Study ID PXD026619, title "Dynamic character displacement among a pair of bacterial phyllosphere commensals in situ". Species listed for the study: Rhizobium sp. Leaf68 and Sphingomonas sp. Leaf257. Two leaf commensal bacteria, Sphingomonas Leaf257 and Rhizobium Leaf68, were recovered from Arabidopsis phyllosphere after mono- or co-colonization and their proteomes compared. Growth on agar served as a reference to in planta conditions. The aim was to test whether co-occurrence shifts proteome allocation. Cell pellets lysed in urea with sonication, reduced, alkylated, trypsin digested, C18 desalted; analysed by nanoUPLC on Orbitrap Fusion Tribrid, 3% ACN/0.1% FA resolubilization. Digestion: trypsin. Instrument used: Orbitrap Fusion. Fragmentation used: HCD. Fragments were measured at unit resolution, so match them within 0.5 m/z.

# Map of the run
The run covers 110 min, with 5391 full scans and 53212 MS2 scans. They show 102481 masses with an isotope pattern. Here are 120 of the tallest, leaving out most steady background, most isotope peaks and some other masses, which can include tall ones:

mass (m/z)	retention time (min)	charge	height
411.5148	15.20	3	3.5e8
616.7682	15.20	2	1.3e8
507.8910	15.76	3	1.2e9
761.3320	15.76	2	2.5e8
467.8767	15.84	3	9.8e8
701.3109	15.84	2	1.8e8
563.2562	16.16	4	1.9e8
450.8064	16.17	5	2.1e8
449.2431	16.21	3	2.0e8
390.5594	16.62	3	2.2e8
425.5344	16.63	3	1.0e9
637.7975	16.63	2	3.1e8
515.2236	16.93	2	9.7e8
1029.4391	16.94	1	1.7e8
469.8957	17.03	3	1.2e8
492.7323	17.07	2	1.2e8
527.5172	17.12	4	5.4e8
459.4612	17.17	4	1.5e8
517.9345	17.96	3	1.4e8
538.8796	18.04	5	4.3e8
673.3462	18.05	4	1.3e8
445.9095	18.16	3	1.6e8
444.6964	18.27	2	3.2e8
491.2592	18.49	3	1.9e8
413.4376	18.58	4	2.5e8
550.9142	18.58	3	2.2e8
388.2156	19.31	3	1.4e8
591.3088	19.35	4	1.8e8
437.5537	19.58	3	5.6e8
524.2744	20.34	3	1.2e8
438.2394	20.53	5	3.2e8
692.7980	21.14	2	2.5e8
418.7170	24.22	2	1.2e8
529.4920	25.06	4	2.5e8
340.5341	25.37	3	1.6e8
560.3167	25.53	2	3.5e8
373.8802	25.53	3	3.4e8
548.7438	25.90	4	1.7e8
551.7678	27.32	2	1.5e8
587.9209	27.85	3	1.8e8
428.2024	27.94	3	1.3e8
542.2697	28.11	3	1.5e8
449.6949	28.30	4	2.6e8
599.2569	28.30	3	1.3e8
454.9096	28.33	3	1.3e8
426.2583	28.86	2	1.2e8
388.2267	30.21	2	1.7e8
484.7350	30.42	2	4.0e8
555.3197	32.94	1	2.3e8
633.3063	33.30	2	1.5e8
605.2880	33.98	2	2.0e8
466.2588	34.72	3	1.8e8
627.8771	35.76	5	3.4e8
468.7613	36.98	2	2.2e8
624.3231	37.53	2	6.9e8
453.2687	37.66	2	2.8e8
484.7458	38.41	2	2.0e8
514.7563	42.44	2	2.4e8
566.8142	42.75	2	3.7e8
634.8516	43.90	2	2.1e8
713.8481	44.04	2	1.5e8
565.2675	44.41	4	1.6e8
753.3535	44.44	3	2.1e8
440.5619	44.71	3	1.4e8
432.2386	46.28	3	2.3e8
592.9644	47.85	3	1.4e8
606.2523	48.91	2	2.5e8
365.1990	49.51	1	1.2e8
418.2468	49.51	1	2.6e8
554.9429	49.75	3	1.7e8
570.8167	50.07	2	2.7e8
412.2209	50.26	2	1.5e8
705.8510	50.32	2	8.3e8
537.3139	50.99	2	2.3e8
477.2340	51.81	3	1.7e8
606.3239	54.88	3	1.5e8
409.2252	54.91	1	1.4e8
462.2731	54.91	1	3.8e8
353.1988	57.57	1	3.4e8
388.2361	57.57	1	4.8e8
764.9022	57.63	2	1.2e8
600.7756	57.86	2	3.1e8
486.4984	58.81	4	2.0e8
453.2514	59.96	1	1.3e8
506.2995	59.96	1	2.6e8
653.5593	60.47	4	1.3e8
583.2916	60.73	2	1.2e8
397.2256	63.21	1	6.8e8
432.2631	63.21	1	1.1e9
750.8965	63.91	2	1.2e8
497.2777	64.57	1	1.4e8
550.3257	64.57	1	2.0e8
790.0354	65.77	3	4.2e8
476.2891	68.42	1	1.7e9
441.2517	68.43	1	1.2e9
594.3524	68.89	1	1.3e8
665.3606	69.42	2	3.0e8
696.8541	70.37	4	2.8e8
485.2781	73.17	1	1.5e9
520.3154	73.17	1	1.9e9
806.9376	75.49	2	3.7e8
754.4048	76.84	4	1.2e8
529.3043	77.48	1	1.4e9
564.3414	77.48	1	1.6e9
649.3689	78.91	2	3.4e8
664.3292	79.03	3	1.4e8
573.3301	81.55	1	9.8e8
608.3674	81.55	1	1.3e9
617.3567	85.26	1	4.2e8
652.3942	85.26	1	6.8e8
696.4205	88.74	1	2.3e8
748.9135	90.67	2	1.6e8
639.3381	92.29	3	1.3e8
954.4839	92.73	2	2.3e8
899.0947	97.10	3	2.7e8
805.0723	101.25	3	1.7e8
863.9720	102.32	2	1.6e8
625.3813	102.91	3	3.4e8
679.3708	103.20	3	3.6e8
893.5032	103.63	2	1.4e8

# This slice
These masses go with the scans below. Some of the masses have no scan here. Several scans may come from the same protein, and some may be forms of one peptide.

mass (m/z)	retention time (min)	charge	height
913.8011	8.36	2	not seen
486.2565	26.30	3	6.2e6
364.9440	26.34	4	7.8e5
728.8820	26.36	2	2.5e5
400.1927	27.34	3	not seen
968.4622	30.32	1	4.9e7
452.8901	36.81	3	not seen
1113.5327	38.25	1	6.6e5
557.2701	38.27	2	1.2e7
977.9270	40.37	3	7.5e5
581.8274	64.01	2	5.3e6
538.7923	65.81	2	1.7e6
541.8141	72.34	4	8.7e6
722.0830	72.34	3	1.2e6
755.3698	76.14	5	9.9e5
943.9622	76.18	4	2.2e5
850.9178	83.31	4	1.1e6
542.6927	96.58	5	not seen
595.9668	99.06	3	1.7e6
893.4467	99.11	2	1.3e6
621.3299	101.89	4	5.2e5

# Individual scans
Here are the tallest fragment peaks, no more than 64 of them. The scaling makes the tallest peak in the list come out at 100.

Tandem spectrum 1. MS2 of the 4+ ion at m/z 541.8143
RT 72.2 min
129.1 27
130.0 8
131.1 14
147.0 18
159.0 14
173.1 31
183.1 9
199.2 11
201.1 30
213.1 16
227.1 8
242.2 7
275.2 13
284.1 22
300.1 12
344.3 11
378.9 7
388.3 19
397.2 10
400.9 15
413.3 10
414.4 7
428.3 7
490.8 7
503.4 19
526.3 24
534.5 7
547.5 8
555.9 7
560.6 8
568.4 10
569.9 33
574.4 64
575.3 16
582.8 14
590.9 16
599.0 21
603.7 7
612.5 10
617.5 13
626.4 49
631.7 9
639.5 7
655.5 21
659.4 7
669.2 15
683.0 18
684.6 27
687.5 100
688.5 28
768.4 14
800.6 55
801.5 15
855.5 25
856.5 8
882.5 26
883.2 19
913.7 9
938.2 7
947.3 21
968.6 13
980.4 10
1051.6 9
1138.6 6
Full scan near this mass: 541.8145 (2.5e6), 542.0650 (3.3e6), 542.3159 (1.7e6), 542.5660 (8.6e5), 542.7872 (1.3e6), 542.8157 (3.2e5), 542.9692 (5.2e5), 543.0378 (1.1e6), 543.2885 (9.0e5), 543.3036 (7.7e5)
Peak assignments: 147.0 (y1+ +K), 275.2 (y2+ +K), 388.3 (y3+ +L), 503.4 (y4+ +D), 574.4 (y5+ +A), 687.5 (y6+ +L), 344.3 (y6++), 800.6 (y7+ +I), 400.9 (y7++), 913.7 (y8+ +L), 599.0 (y11++ +PDA), 882.5 (y16++), 947.3 (y17++ +E), 655.5 (y18+++ +A), 684.6 (y19+++ +S), 201.1 (b2+ +IS), 968.6 (b9+), 590.9 (b11++ +PD), 626.4 (b12++ +A), 683.0 (b13++ +L), 129.1 (y1-H2O+), 639.5 (y12-H2O++), 938.2 (y17-H2O++), 183.1 (b2-H2O+), 617.5 (b12-H2O++), 173.1 (a2+), 575.3 (y5+ isotope), 688.5 (y6+ isotope), 801.5 (y7+ isotope)
Proposed peptide: ISAESQRPVPDALILADLKK (prob. 0.99)
From: YdcH family protein (N4G62_06365, A0ABU5LPK6, Sphingomonas sanguinis)

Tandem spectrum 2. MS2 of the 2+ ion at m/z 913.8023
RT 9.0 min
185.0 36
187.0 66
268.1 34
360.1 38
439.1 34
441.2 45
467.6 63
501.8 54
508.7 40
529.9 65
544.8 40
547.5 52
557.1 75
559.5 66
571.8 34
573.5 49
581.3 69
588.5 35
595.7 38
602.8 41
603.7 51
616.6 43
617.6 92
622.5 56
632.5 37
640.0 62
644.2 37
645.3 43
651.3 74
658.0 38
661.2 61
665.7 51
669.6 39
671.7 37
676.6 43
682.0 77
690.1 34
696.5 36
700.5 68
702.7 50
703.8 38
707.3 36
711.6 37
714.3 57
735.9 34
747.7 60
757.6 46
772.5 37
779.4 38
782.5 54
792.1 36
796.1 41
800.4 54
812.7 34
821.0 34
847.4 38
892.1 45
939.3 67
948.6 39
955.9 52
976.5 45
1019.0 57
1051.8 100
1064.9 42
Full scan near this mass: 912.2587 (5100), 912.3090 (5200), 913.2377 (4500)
Peak assignments: -
Proposed peptide: no reliable match

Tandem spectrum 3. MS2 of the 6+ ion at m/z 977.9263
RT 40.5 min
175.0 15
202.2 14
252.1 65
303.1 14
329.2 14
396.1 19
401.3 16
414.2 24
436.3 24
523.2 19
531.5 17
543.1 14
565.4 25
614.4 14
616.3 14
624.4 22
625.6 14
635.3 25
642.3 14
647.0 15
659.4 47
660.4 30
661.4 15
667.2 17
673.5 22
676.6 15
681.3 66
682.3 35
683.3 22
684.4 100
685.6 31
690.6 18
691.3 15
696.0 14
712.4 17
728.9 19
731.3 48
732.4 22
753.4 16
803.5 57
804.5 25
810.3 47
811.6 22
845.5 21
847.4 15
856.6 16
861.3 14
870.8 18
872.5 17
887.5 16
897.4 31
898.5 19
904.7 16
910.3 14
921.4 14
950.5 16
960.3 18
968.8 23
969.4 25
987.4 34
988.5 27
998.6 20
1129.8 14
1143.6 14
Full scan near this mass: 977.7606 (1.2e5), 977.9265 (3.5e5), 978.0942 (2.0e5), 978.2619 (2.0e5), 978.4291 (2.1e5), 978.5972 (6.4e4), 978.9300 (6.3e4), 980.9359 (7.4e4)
Peak assignments: -
Proposed peptide: unknown

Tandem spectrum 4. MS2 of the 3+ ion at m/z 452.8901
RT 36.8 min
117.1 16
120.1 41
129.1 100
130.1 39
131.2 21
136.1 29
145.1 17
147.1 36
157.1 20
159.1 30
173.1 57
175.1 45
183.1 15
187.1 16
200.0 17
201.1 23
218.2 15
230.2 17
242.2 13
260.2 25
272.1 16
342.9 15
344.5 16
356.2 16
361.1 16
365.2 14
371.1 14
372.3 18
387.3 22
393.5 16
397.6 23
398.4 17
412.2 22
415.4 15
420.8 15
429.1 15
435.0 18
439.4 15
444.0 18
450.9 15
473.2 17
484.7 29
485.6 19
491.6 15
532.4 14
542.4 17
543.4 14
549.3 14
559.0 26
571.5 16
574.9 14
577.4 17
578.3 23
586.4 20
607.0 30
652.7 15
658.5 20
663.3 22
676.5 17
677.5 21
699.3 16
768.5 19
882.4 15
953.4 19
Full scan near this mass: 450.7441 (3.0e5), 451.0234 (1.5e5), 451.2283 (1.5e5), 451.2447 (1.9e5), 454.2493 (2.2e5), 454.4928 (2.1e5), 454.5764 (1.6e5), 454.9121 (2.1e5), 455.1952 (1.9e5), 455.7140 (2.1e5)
Peak assignments: -
Proposed peptide: unassigned

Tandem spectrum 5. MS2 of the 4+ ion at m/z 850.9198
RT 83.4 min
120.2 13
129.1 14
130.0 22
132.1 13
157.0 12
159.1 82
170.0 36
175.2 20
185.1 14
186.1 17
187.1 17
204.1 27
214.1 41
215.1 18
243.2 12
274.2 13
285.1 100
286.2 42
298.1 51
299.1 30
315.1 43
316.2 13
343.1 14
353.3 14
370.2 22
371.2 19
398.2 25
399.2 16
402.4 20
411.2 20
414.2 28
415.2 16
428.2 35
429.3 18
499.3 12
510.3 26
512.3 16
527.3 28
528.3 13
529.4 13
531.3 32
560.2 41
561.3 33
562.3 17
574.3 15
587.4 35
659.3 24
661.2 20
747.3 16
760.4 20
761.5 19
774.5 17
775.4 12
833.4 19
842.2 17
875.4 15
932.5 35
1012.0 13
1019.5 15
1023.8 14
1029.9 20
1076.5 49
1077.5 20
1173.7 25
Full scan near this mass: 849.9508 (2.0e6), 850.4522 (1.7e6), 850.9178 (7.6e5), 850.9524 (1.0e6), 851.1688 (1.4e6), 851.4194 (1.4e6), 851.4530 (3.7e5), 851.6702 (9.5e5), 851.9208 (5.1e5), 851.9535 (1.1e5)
Peak assignments: 175.2 (y1+ +R), 274.2 (y2+ +V), 402.4 (y3+ +Q), 531.3 (y4+ +E), 659.3 (y5+ +Q), 760.4 (y6+ +T), 875.4 (y7+ +D), 932.5 (y8+ +G), 1019.5 (y9+ +S), 510.3 (y9++), 1076.5 (y10+ +G), 574.3 (y11++ +A), 315.1 (b2+ +WQ), 428.2 (b3+ +L), 833.4 (b6+ +EFE), 298.1 (b2-NH3+), 411.2 (b3-NH3+), 120.2 (Imm-F), 159.1 (Imm-W), 1077.5 (y10+ isotope)
Proposed peptide: WQLEFEPTEAKKPDPLTGWAGSGDTQEQVR (prob. 0.99)
From: ETC complex I subunit (HKX05_15295, A0A147IYF3, Sphingomonas sanguinis)

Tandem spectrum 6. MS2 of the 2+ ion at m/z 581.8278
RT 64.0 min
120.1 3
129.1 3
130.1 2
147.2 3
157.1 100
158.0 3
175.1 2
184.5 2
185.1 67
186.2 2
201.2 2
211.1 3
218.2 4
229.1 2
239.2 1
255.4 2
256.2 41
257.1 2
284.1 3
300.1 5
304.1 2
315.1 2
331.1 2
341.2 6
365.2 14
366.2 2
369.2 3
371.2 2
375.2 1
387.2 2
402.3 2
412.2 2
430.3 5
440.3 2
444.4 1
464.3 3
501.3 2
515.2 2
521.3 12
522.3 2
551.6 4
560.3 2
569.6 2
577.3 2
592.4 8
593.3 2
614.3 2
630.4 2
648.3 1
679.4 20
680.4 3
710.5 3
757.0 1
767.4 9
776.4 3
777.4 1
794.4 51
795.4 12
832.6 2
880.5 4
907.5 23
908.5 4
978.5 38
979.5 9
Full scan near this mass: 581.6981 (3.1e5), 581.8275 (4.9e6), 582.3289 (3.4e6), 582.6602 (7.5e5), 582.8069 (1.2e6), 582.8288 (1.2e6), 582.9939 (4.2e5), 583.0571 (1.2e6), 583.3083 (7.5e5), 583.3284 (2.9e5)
Peak assignments: 147.2 (y1+ +K), 218.2 (y2+ +A), 402.3 (y4+ +LA), 907.5 (y8+), 978.5 (y9+ +A), 185.1 (b2+ +AI), 256.2 (b3+ +A), 129.1 (y1-H2O+), 157.1 (a2+), 908.5 (y8+ isotope), 979.5 (y9+ isotope)
Proposed peptide: AIAENYVLAAK (prob. 0.70)
From: Tail specific protease domain-containing protein (HNP52_000634, A0A7W7JYU2, Sphingomonas kyeonggiensis), if the peptide is right

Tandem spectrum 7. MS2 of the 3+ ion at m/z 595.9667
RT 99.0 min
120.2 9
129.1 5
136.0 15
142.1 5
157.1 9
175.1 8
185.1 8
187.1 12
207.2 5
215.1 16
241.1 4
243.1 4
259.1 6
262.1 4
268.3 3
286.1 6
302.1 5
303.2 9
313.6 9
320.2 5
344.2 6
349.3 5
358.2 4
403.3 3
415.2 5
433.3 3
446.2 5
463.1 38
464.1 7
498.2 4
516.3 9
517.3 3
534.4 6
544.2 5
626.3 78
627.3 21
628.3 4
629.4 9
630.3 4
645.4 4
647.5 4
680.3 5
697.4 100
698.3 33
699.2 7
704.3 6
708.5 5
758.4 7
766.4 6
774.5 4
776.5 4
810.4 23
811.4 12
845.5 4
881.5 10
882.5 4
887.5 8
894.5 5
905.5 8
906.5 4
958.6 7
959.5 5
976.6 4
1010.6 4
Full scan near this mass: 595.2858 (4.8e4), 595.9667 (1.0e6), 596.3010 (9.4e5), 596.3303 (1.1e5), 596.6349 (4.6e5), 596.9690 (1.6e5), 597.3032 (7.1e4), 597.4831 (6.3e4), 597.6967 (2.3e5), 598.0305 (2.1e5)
Peak assignments: 175.1 (y1+ +R), 303.2 (y2+ +Q), 463.1 (y3+ +C[Carbamidomethyl]), 626.3 (y4+ +Y), 313.6 (y4++), 697.4 (y5+ +A), 810.4 (y6+ +I), 881.5 (y7+ +A), 1010.6 (y8+ +E), 215.1 (b2+ +LT), 433.3 (b4+ +FA), 534.4 (b5+ +T), 647.5 (b6+ +L), 776.5 (b7+ +E), 905.5 (b8+ +E), 976.6 (b9+ +A), 157.1 (y1-H2O+), 446.2 (y3-NH3+), 680.3 (y5-NH3+), 344.2 (b3-H2O+), 415.2 (b4-H2O+), 516.3 (b5-H2O+), 629.4 (b6-H2O+), 758.4 (b7-H2O+), 887.5 (b8-H2O+), 187.1 (a2+), 120.2 (Imm-F), 136.0 (Imm-Y), 464.1 (y3+ isotope), 517.3 (b5-H2O+ isotope), 627.3 (y4+ isotope), 630.3 (b6-H2O+ isotope), 698.3 (y5+ isotope), 811.4 (y6+ isotope), 882.5 (y7+ isotope), 906.5 (b8+ isotope)
Proposed peptide: LTFATLEEAIAYC[Carbamidomethyl]QR (prob. 0.99)
From: ETC complex I subunit (HKX05_15295, A0A147IYF3, Sphingomonas sanguinis)

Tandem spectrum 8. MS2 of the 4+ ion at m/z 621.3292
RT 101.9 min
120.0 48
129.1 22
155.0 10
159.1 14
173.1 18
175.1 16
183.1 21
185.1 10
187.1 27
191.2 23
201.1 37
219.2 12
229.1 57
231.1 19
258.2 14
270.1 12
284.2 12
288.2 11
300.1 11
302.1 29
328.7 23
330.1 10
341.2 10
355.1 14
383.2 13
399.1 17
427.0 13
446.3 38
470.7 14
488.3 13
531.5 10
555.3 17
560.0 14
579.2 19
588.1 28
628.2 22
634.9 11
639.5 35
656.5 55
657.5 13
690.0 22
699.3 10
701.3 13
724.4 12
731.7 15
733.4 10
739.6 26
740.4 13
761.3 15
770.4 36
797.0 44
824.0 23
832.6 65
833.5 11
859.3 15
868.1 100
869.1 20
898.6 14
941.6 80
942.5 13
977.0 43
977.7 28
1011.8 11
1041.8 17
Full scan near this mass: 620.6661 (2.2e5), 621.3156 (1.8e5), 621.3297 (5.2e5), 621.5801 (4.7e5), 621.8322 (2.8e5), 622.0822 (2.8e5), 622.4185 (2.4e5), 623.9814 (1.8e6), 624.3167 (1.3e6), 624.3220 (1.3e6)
Peak assignments: 175.1 (y1+ +R), 288.2 (y2+ +L), 446.3 (y4+ +AS), 656.5 (y6+ +PL), 328.7 (y6++), 770.4 (y7+ +N), 898.6 (y8+ +K), 1011.8 (y9+ +L), 639.5 (y11++ +HE), 690.0 (y12++ +T), 739.6 (y13++ +V), 797.0 (y14++ +D), 832.6 (y15++ +A), 868.1 (y16++ +A), 579.2 (y16+++), 941.6 (y17++ +F), 977.0 (y18++ +A), 1041.8 (y19++ +E), 229.1 (b2+ +ID), 300.1 (b3+ +A), 383.2 (b4-H2O+), 201.1 (a2+), 120.0 (Imm-F), 657.5 (y6+ isotope)
Proposed peptide: IDATEAFAADVTHELKNPLASLR (prob. 0.99)
From: histidine kinase (N4G62_01240, A0ABU5LL44, Sphingomonas sanguinis)

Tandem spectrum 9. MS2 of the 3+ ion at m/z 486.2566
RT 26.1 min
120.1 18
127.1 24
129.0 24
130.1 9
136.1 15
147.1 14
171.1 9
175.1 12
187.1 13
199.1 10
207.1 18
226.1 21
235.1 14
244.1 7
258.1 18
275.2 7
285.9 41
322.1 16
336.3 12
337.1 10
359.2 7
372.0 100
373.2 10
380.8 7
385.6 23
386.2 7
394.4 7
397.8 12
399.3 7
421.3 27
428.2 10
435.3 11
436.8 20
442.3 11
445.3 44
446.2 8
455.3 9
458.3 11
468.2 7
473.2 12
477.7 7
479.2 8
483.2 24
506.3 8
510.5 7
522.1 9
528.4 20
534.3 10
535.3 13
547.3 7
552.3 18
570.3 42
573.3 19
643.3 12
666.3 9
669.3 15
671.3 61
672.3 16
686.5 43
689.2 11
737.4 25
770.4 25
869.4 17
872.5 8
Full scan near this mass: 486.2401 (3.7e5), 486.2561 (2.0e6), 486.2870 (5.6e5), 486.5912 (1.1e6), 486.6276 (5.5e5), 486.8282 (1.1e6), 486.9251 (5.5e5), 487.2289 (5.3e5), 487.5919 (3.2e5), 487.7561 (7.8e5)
Peak assignments: 147.1 (y1+ +K), 275.2 (y2+ +Q), 372.0 (y3+ +P), 473.2 (y4+ +T), 570.3 (y5+ +P), 285.9 (y5++), 669.3 (y6+ +V), 522.1 (y9++ +HHV), 187.1 (b2+ +EG), 689.2 (b6+), 258.1 (y2-NH3+), 455.3 (y4-H2O+), 671.3 (b6-H2O+), 336.3 (b6-H2O++), 534.3 (b5-H2O+ or b10-H2O++), 552.3 (b5+ or y5-H2O+), 373.2 (y3+ isotope), 672.3 (b6-H2O+ isotope)
Proposed peptide: EGLDHHVVPTPQK (prob. 0.99)
From: ETC complex I subunit (HKX05_15295, A0A147IYF3, Sphingomonas sanguinis)

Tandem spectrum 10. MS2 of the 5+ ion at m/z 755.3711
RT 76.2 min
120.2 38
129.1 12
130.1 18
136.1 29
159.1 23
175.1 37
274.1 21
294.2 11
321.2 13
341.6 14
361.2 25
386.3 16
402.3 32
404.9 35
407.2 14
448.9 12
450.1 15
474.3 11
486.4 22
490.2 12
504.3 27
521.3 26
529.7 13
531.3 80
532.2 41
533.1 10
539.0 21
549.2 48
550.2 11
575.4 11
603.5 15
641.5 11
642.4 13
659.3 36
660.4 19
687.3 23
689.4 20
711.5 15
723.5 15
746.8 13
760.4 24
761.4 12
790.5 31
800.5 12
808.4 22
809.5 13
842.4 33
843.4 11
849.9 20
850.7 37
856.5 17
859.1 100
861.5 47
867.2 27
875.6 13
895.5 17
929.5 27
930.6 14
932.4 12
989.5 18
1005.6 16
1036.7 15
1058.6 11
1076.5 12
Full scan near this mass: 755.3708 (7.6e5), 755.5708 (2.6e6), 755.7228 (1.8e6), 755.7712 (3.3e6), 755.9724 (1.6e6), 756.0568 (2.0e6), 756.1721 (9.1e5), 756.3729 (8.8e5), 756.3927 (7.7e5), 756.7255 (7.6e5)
Relative to scan 5, the neutral mass is about 372.17 Da heavier. Recurring here: that scan's y1+, y2+, y3+, y4+, y5+, y6+, y7+ and y8+. Moved by the same mass: scan 5's b2+ to 687.3 (b5+ here), b3+ to 800.5 (b6+ here).
Peak assignments: 175.1 (y1+ +R), 274.1 (y2+ +V), 402.3 (y3+ +Q), 531.3 (y4+ +E), 659.3 (y5+ +Q), 760.4 (y6+ +T), 875.6 (y7+ +D), 932.4 (y8+ +G), 687.3 (b5+), 800.5 (b6+ +L), 929.5 (b7+ +E), 603.5 (b9++ +FE), 1036.7 (b17++), 842.4 (y16-H2O++), 539.0 (b8++ or y10++), 1058.6 (b8-H2O+ or y10-H2O+), 1076.5 (y10+ or b8+), 120.2 (Imm-F), 159.1 (Imm-W), 660.4 (y5+ isotope), 761.4 (y6+ isotope)
Proposed peptide: TDRWQLEFEPTEAKKPDPLTGWAGSGDTQEQVR (prob. 0.99)
From: ETC complex I subunit (HKX05_15295, A0A147IYF3, Sphingomonas sanguinis)

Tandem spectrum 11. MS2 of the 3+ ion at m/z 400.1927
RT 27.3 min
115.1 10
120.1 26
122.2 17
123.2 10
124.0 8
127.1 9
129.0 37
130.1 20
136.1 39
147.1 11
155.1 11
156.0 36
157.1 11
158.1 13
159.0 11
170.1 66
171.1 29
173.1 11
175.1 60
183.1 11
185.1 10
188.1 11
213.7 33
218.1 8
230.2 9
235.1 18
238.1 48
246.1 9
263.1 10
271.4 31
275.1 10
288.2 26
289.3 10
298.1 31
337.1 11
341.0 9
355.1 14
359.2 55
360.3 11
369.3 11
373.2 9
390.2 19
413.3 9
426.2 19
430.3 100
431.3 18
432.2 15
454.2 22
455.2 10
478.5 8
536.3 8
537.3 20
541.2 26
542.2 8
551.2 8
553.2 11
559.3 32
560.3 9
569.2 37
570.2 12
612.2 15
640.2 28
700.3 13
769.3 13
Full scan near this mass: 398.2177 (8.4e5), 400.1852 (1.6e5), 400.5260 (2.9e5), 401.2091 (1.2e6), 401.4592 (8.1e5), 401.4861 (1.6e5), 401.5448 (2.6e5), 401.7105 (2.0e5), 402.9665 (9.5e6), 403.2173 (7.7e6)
Peak assignments: 175.1 (y1+ +R), 288.2 (y2+ +L), 359.2 (y3+ +A), 430.3 (y4+ +A), 559.3 (y5+ +E), 373.2 (y7++ +DA), 298.1 (b2+ +HC[Carbamidomethyl]), 355.1 (b3+ +G), 454.2 (b4+ +V), 569.2 (b5+ +D), 640.2 (b6+ +A), 769.3 (b7+ +E), 158.1 (y1-NH3+), 413.3 (y4-NH3+), 337.1 (b3-H2O+), 551.2 (b5-H2O+), 426.2 (a4+), 360.3 (y3+ isotope), 431.3 (y4+ isotope), 560.3 (y5+ isotope), 570.2 (b5+ isotope)
Proposed peptide: HC[Carbamidomethyl]GVDAEAALR (prob. 0.99)
From: Nucleoside triphosphate pyrophosphohydrolase (mazG, A0ABU5LL00, Sphingomonas sanguinis)

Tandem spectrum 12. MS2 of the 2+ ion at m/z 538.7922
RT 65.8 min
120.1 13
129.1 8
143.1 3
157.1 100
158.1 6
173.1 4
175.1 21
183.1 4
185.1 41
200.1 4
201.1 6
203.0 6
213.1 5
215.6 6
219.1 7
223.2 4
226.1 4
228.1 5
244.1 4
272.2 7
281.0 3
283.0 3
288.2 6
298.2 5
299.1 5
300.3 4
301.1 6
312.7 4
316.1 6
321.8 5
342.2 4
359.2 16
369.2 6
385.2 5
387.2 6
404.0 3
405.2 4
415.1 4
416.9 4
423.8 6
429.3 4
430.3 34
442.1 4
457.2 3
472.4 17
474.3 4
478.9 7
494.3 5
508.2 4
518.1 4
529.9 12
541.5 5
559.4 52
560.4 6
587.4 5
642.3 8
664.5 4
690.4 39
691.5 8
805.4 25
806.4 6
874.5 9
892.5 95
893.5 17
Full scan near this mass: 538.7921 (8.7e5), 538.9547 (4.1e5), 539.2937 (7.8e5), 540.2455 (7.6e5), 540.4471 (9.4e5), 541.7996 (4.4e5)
Peak assignments: 175.1 (y1+ +R), 288.2 (y2+ +L), 359.2 (y3+ +A), 472.4 (y4+ +L), 559.4 (y5+ +S), 690.4 (y6+ +M), 805.4 (y7+ +D), 892.5 (y8+ +S), 185.1 (b2+ +AL), 272.2 (b3+ +S), 387.2 (b4+ +D), 342.2 (y3-NH3+), 369.2 (b4-H2O+), 157.1 (a2+), 244.1 (a3+), 874.5 (y8-H2O+ or a9+), 529.9 (parent-H2O++), 560.4 (y5+ isotope), 691.5 (y6+ isotope), 806.4 (y7+ isotope), 893.5 (y8+ isotope)
Proposed peptide: ALSDMSLALR (prob. 0.99)
From: histidine kinase (N4G62_01240, A0ABU5LL44, Sphingomonas sanguinis)

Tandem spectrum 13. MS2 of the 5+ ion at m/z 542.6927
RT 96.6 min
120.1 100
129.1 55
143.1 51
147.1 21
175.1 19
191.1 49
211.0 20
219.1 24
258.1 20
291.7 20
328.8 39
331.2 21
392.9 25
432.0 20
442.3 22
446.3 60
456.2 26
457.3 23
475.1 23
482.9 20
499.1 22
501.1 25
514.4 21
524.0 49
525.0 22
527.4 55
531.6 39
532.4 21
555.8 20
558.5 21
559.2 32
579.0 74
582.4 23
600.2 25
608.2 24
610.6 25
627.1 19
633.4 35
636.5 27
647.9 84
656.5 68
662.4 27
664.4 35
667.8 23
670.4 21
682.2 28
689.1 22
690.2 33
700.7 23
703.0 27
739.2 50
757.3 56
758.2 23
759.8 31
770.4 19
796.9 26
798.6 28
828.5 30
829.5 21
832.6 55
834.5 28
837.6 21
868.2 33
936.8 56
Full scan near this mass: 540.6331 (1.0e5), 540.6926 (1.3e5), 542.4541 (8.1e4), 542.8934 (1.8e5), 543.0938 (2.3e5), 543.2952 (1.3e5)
Compared with scan 8, the neutral mass is about 227.14 Da heavier. Recurring here: that scan's y6+, y6++, y7+, y12++, y14++, y15++, y16++ and y16+++. Moved by the same mass: that scan's b2+ to 456.2 (b4+ here), b3+ to 527.4 (b5+ here).
Peak assignments: 175.1 (y1+ +R), 446.3 (y4+ +ASL), 656.5 (y6+ +PL), 328.8 (y6++), 770.4 (y7+ +N), 690.2 (y12++), 796.9 (y14++ +DV), 832.6 (y15++ +A), 868.2 (y16++ +A), 579.0 (y16+++), 456.2 (b4+), 527.4 (b5+ +A), 757.3 (b7+ +TE), 828.5 (b8+ +A), 524.0 (b10++ or b15+++), 559.2 (y5+ or b11++), 120.1 (Imm-F), 758.2 (b7+ isotope), 829.5 (b8+ isotope)
Proposed peptide: ARIDATEAFAADVTHELKNPLASLR (prob. 0.99)
From: histidine kinase (N4G62_01240, A0ABU5LL44, Sphingomonas sanguinis)

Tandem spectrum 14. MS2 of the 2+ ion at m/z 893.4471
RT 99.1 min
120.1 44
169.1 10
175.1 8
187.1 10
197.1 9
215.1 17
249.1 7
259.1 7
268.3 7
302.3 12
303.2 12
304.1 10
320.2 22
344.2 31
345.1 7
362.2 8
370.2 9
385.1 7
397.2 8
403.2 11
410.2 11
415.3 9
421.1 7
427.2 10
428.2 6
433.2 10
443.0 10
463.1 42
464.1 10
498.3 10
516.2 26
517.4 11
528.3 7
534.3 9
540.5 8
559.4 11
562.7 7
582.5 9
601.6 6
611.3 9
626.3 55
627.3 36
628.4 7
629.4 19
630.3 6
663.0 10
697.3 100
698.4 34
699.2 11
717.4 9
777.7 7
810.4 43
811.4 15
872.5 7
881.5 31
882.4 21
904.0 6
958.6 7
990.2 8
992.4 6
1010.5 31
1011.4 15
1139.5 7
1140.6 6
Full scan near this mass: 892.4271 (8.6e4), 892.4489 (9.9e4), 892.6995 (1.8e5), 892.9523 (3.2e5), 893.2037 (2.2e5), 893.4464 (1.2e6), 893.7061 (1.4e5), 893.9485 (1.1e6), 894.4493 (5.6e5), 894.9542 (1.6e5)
The same neutral mass as scan 7, at another charge and at about the same time. The peaks in common include scan 7's y1+, y2+, y3+, y4+, y5+, y6+, y7+ and y8+.
Peak assignments: 175.1 (y1+ +R), 303.2 (y2+ +Q), 463.1 (y3+ +C[Carbamidomethyl]), 626.3 (y4+ +Y), 697.3 (y5+ +A), 810.4 (y6+ +I), 881.5 (y7+ +A), 1010.5 (y8+ +E), 1139.5 (y9+ +E), 215.1 (b2+ +LT), 362.2 (b3+ +F), 433.2 (b4+ +A), 534.3 (b5+ +T), 992.4 (y8-H2O+), 197.1 (b2-H2O+), 344.2 (b3-H2O+), 415.3 (b4-H2O+), 516.2 (b5-H2O+), 629.4 (b6-H2O+), 958.6 (b9-H2O+), 187.1 (a2+), 120.1 (Imm-F), 464.1 (y3+ isotope), 517.4 (b5-H2O+ isotope), 698.4 (y5+ isotope), 811.4 (y6+ isotope), 882.4 (y7+ isotope), 1011.4 (y8+ isotope)
Proposed peptide: LTFATLEEAIAYC[Carbamidomethyl]QR (prob. 0.99)
From: ETC complex I subunit (HKX05_15295, A0A147IYF3, Sphingomonas sanguinis)

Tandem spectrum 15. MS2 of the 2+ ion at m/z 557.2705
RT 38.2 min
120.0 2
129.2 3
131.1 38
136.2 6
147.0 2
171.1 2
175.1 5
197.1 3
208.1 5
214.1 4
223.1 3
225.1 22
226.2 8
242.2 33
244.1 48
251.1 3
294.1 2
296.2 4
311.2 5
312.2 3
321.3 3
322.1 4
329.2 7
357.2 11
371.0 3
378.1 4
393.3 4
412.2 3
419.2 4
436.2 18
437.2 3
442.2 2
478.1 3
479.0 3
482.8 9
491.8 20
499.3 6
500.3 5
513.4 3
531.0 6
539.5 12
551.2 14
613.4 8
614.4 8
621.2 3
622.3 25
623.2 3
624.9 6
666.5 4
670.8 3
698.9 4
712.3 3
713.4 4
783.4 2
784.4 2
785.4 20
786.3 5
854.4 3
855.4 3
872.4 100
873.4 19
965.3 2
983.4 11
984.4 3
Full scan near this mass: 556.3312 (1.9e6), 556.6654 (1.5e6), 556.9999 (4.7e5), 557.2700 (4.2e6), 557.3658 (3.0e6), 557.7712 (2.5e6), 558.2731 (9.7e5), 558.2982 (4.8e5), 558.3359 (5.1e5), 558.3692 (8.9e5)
Peak assignments: 175.1 (y1+ +R), 322.1 (y2+ +F), 436.2 (y3+ +N), 551.2 (y4+ +D), 622.3 (y5+ +A), 785.4 (y6+ +Y), 872.4 (y7+ +S), 242.2 (b2+ +LQ), 329.2 (b3+ +S), 419.2 (y3-NH3+), 854.4 (y7-H2O+), 983.4 (y8-NH3+), 491.8 (y8-H2O++), 225.1 (b2-NH3+), 311.2 (b3-H2O+), 214.1 (a2+), 120.0 (Imm-F), 136.2 (Imm-Y), 437.2 (y3+ isotope), 623.2 (y5+ isotope), 786.3 (y6+ isotope), 873.4 (y7+ isotope), 984.4 (y8-NH3+ isotope)
Proposed peptide: LQSYADNFR (prob. 0.99)
From: ETC complex I subunit (HKX05_15295, A0A147IYF3, Sphingomonas sanguinis)

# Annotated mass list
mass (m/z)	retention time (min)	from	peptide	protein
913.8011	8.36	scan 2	unassigned	-
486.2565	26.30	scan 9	EGLDHHVVPTPQK	ETC complex I subunit (A0A147IYF3)
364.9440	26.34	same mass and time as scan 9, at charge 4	EGLDHHVVPTPQK	ETC complex I subunit (A0A147IYF3)
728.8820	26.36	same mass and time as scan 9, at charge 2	EGLDHHVVPTPQK	ETC complex I subunit (A0A147IYF3)
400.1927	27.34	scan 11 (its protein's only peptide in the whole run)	HC[Carbamidomethyl]GVDAEAALR	mazG (rests on one peptide)
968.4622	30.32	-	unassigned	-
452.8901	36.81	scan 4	unassigned	-
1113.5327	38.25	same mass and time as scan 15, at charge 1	LQSYADNFR	ETC complex I subunit (A0A147IYF3)
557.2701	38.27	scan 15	LQSYADNFR	ETC complex I subunit (A0A147IYF3)
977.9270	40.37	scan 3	unassigned	-
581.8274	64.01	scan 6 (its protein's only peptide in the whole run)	AIAENYVLAAK (uncertain)	Tail specific protease domain-containing protein (A0A7W7JYU2), if the peptide is right (rests on one peptide)
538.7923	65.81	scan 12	ALSDMSLALR	histidine kinase (A0ABU5LL44)
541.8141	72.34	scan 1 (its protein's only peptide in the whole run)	ISAESQRPVPDALILADLKK	YdcH family protein (A0ABU5LPK6) (rests on one peptide)
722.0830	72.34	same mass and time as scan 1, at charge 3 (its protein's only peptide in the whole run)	ISAESQRPVPDALILADLKK	YdcH family protein (A0ABU5LPK6) (rests on one peptide)
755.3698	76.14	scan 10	TDRWQLEFEPTEAKKPDPLTGWAGSGDTQEQVR	ETC complex I subunit (A0A147IYF3)
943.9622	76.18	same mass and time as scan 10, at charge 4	TDRWQLEFEPTEAKKPDPLTGWAGSGDTQEQVR	ETC complex I subunit (A0A147IYF3)
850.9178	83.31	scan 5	WQLEFEPTEAKKPDPLTGWAGSGDTQEQVR	ETC complex I subunit (A0A147IYF3)
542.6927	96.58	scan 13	ARIDATEAFAADVTHELKNPLASLR	histidine kinase (A0ABU5LL44)
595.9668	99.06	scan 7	LTFATLEEAIAYC[Carbamidomethyl]QR	ETC complex I subunit (A0A147IYF3)
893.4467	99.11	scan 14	LTFATLEEAIAYC[Carbamidomethyl]QR	ETC complex I subunit (A0A147IYF3)
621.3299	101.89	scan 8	IDATEAFAADVTHELKNPLASLR	histidine kinase (A0ABU5LL44)

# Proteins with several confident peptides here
- Scans 5, 7, 9, 10, 14 and 15: 5 peptides of ETC complex I subunit (HKX05_15295, A0A147IYF3, Sphingomonas sanguinis). These scans cover residues 21-81 and 85-93 of its 93 residues.
- Scans 8, 12 and 13: 3 peptides of histidine kinase (N4G62_01240, A0ABU5LL44, Sphingomonas sanguinis). These scans cover residues 279-313 of its 521 residues.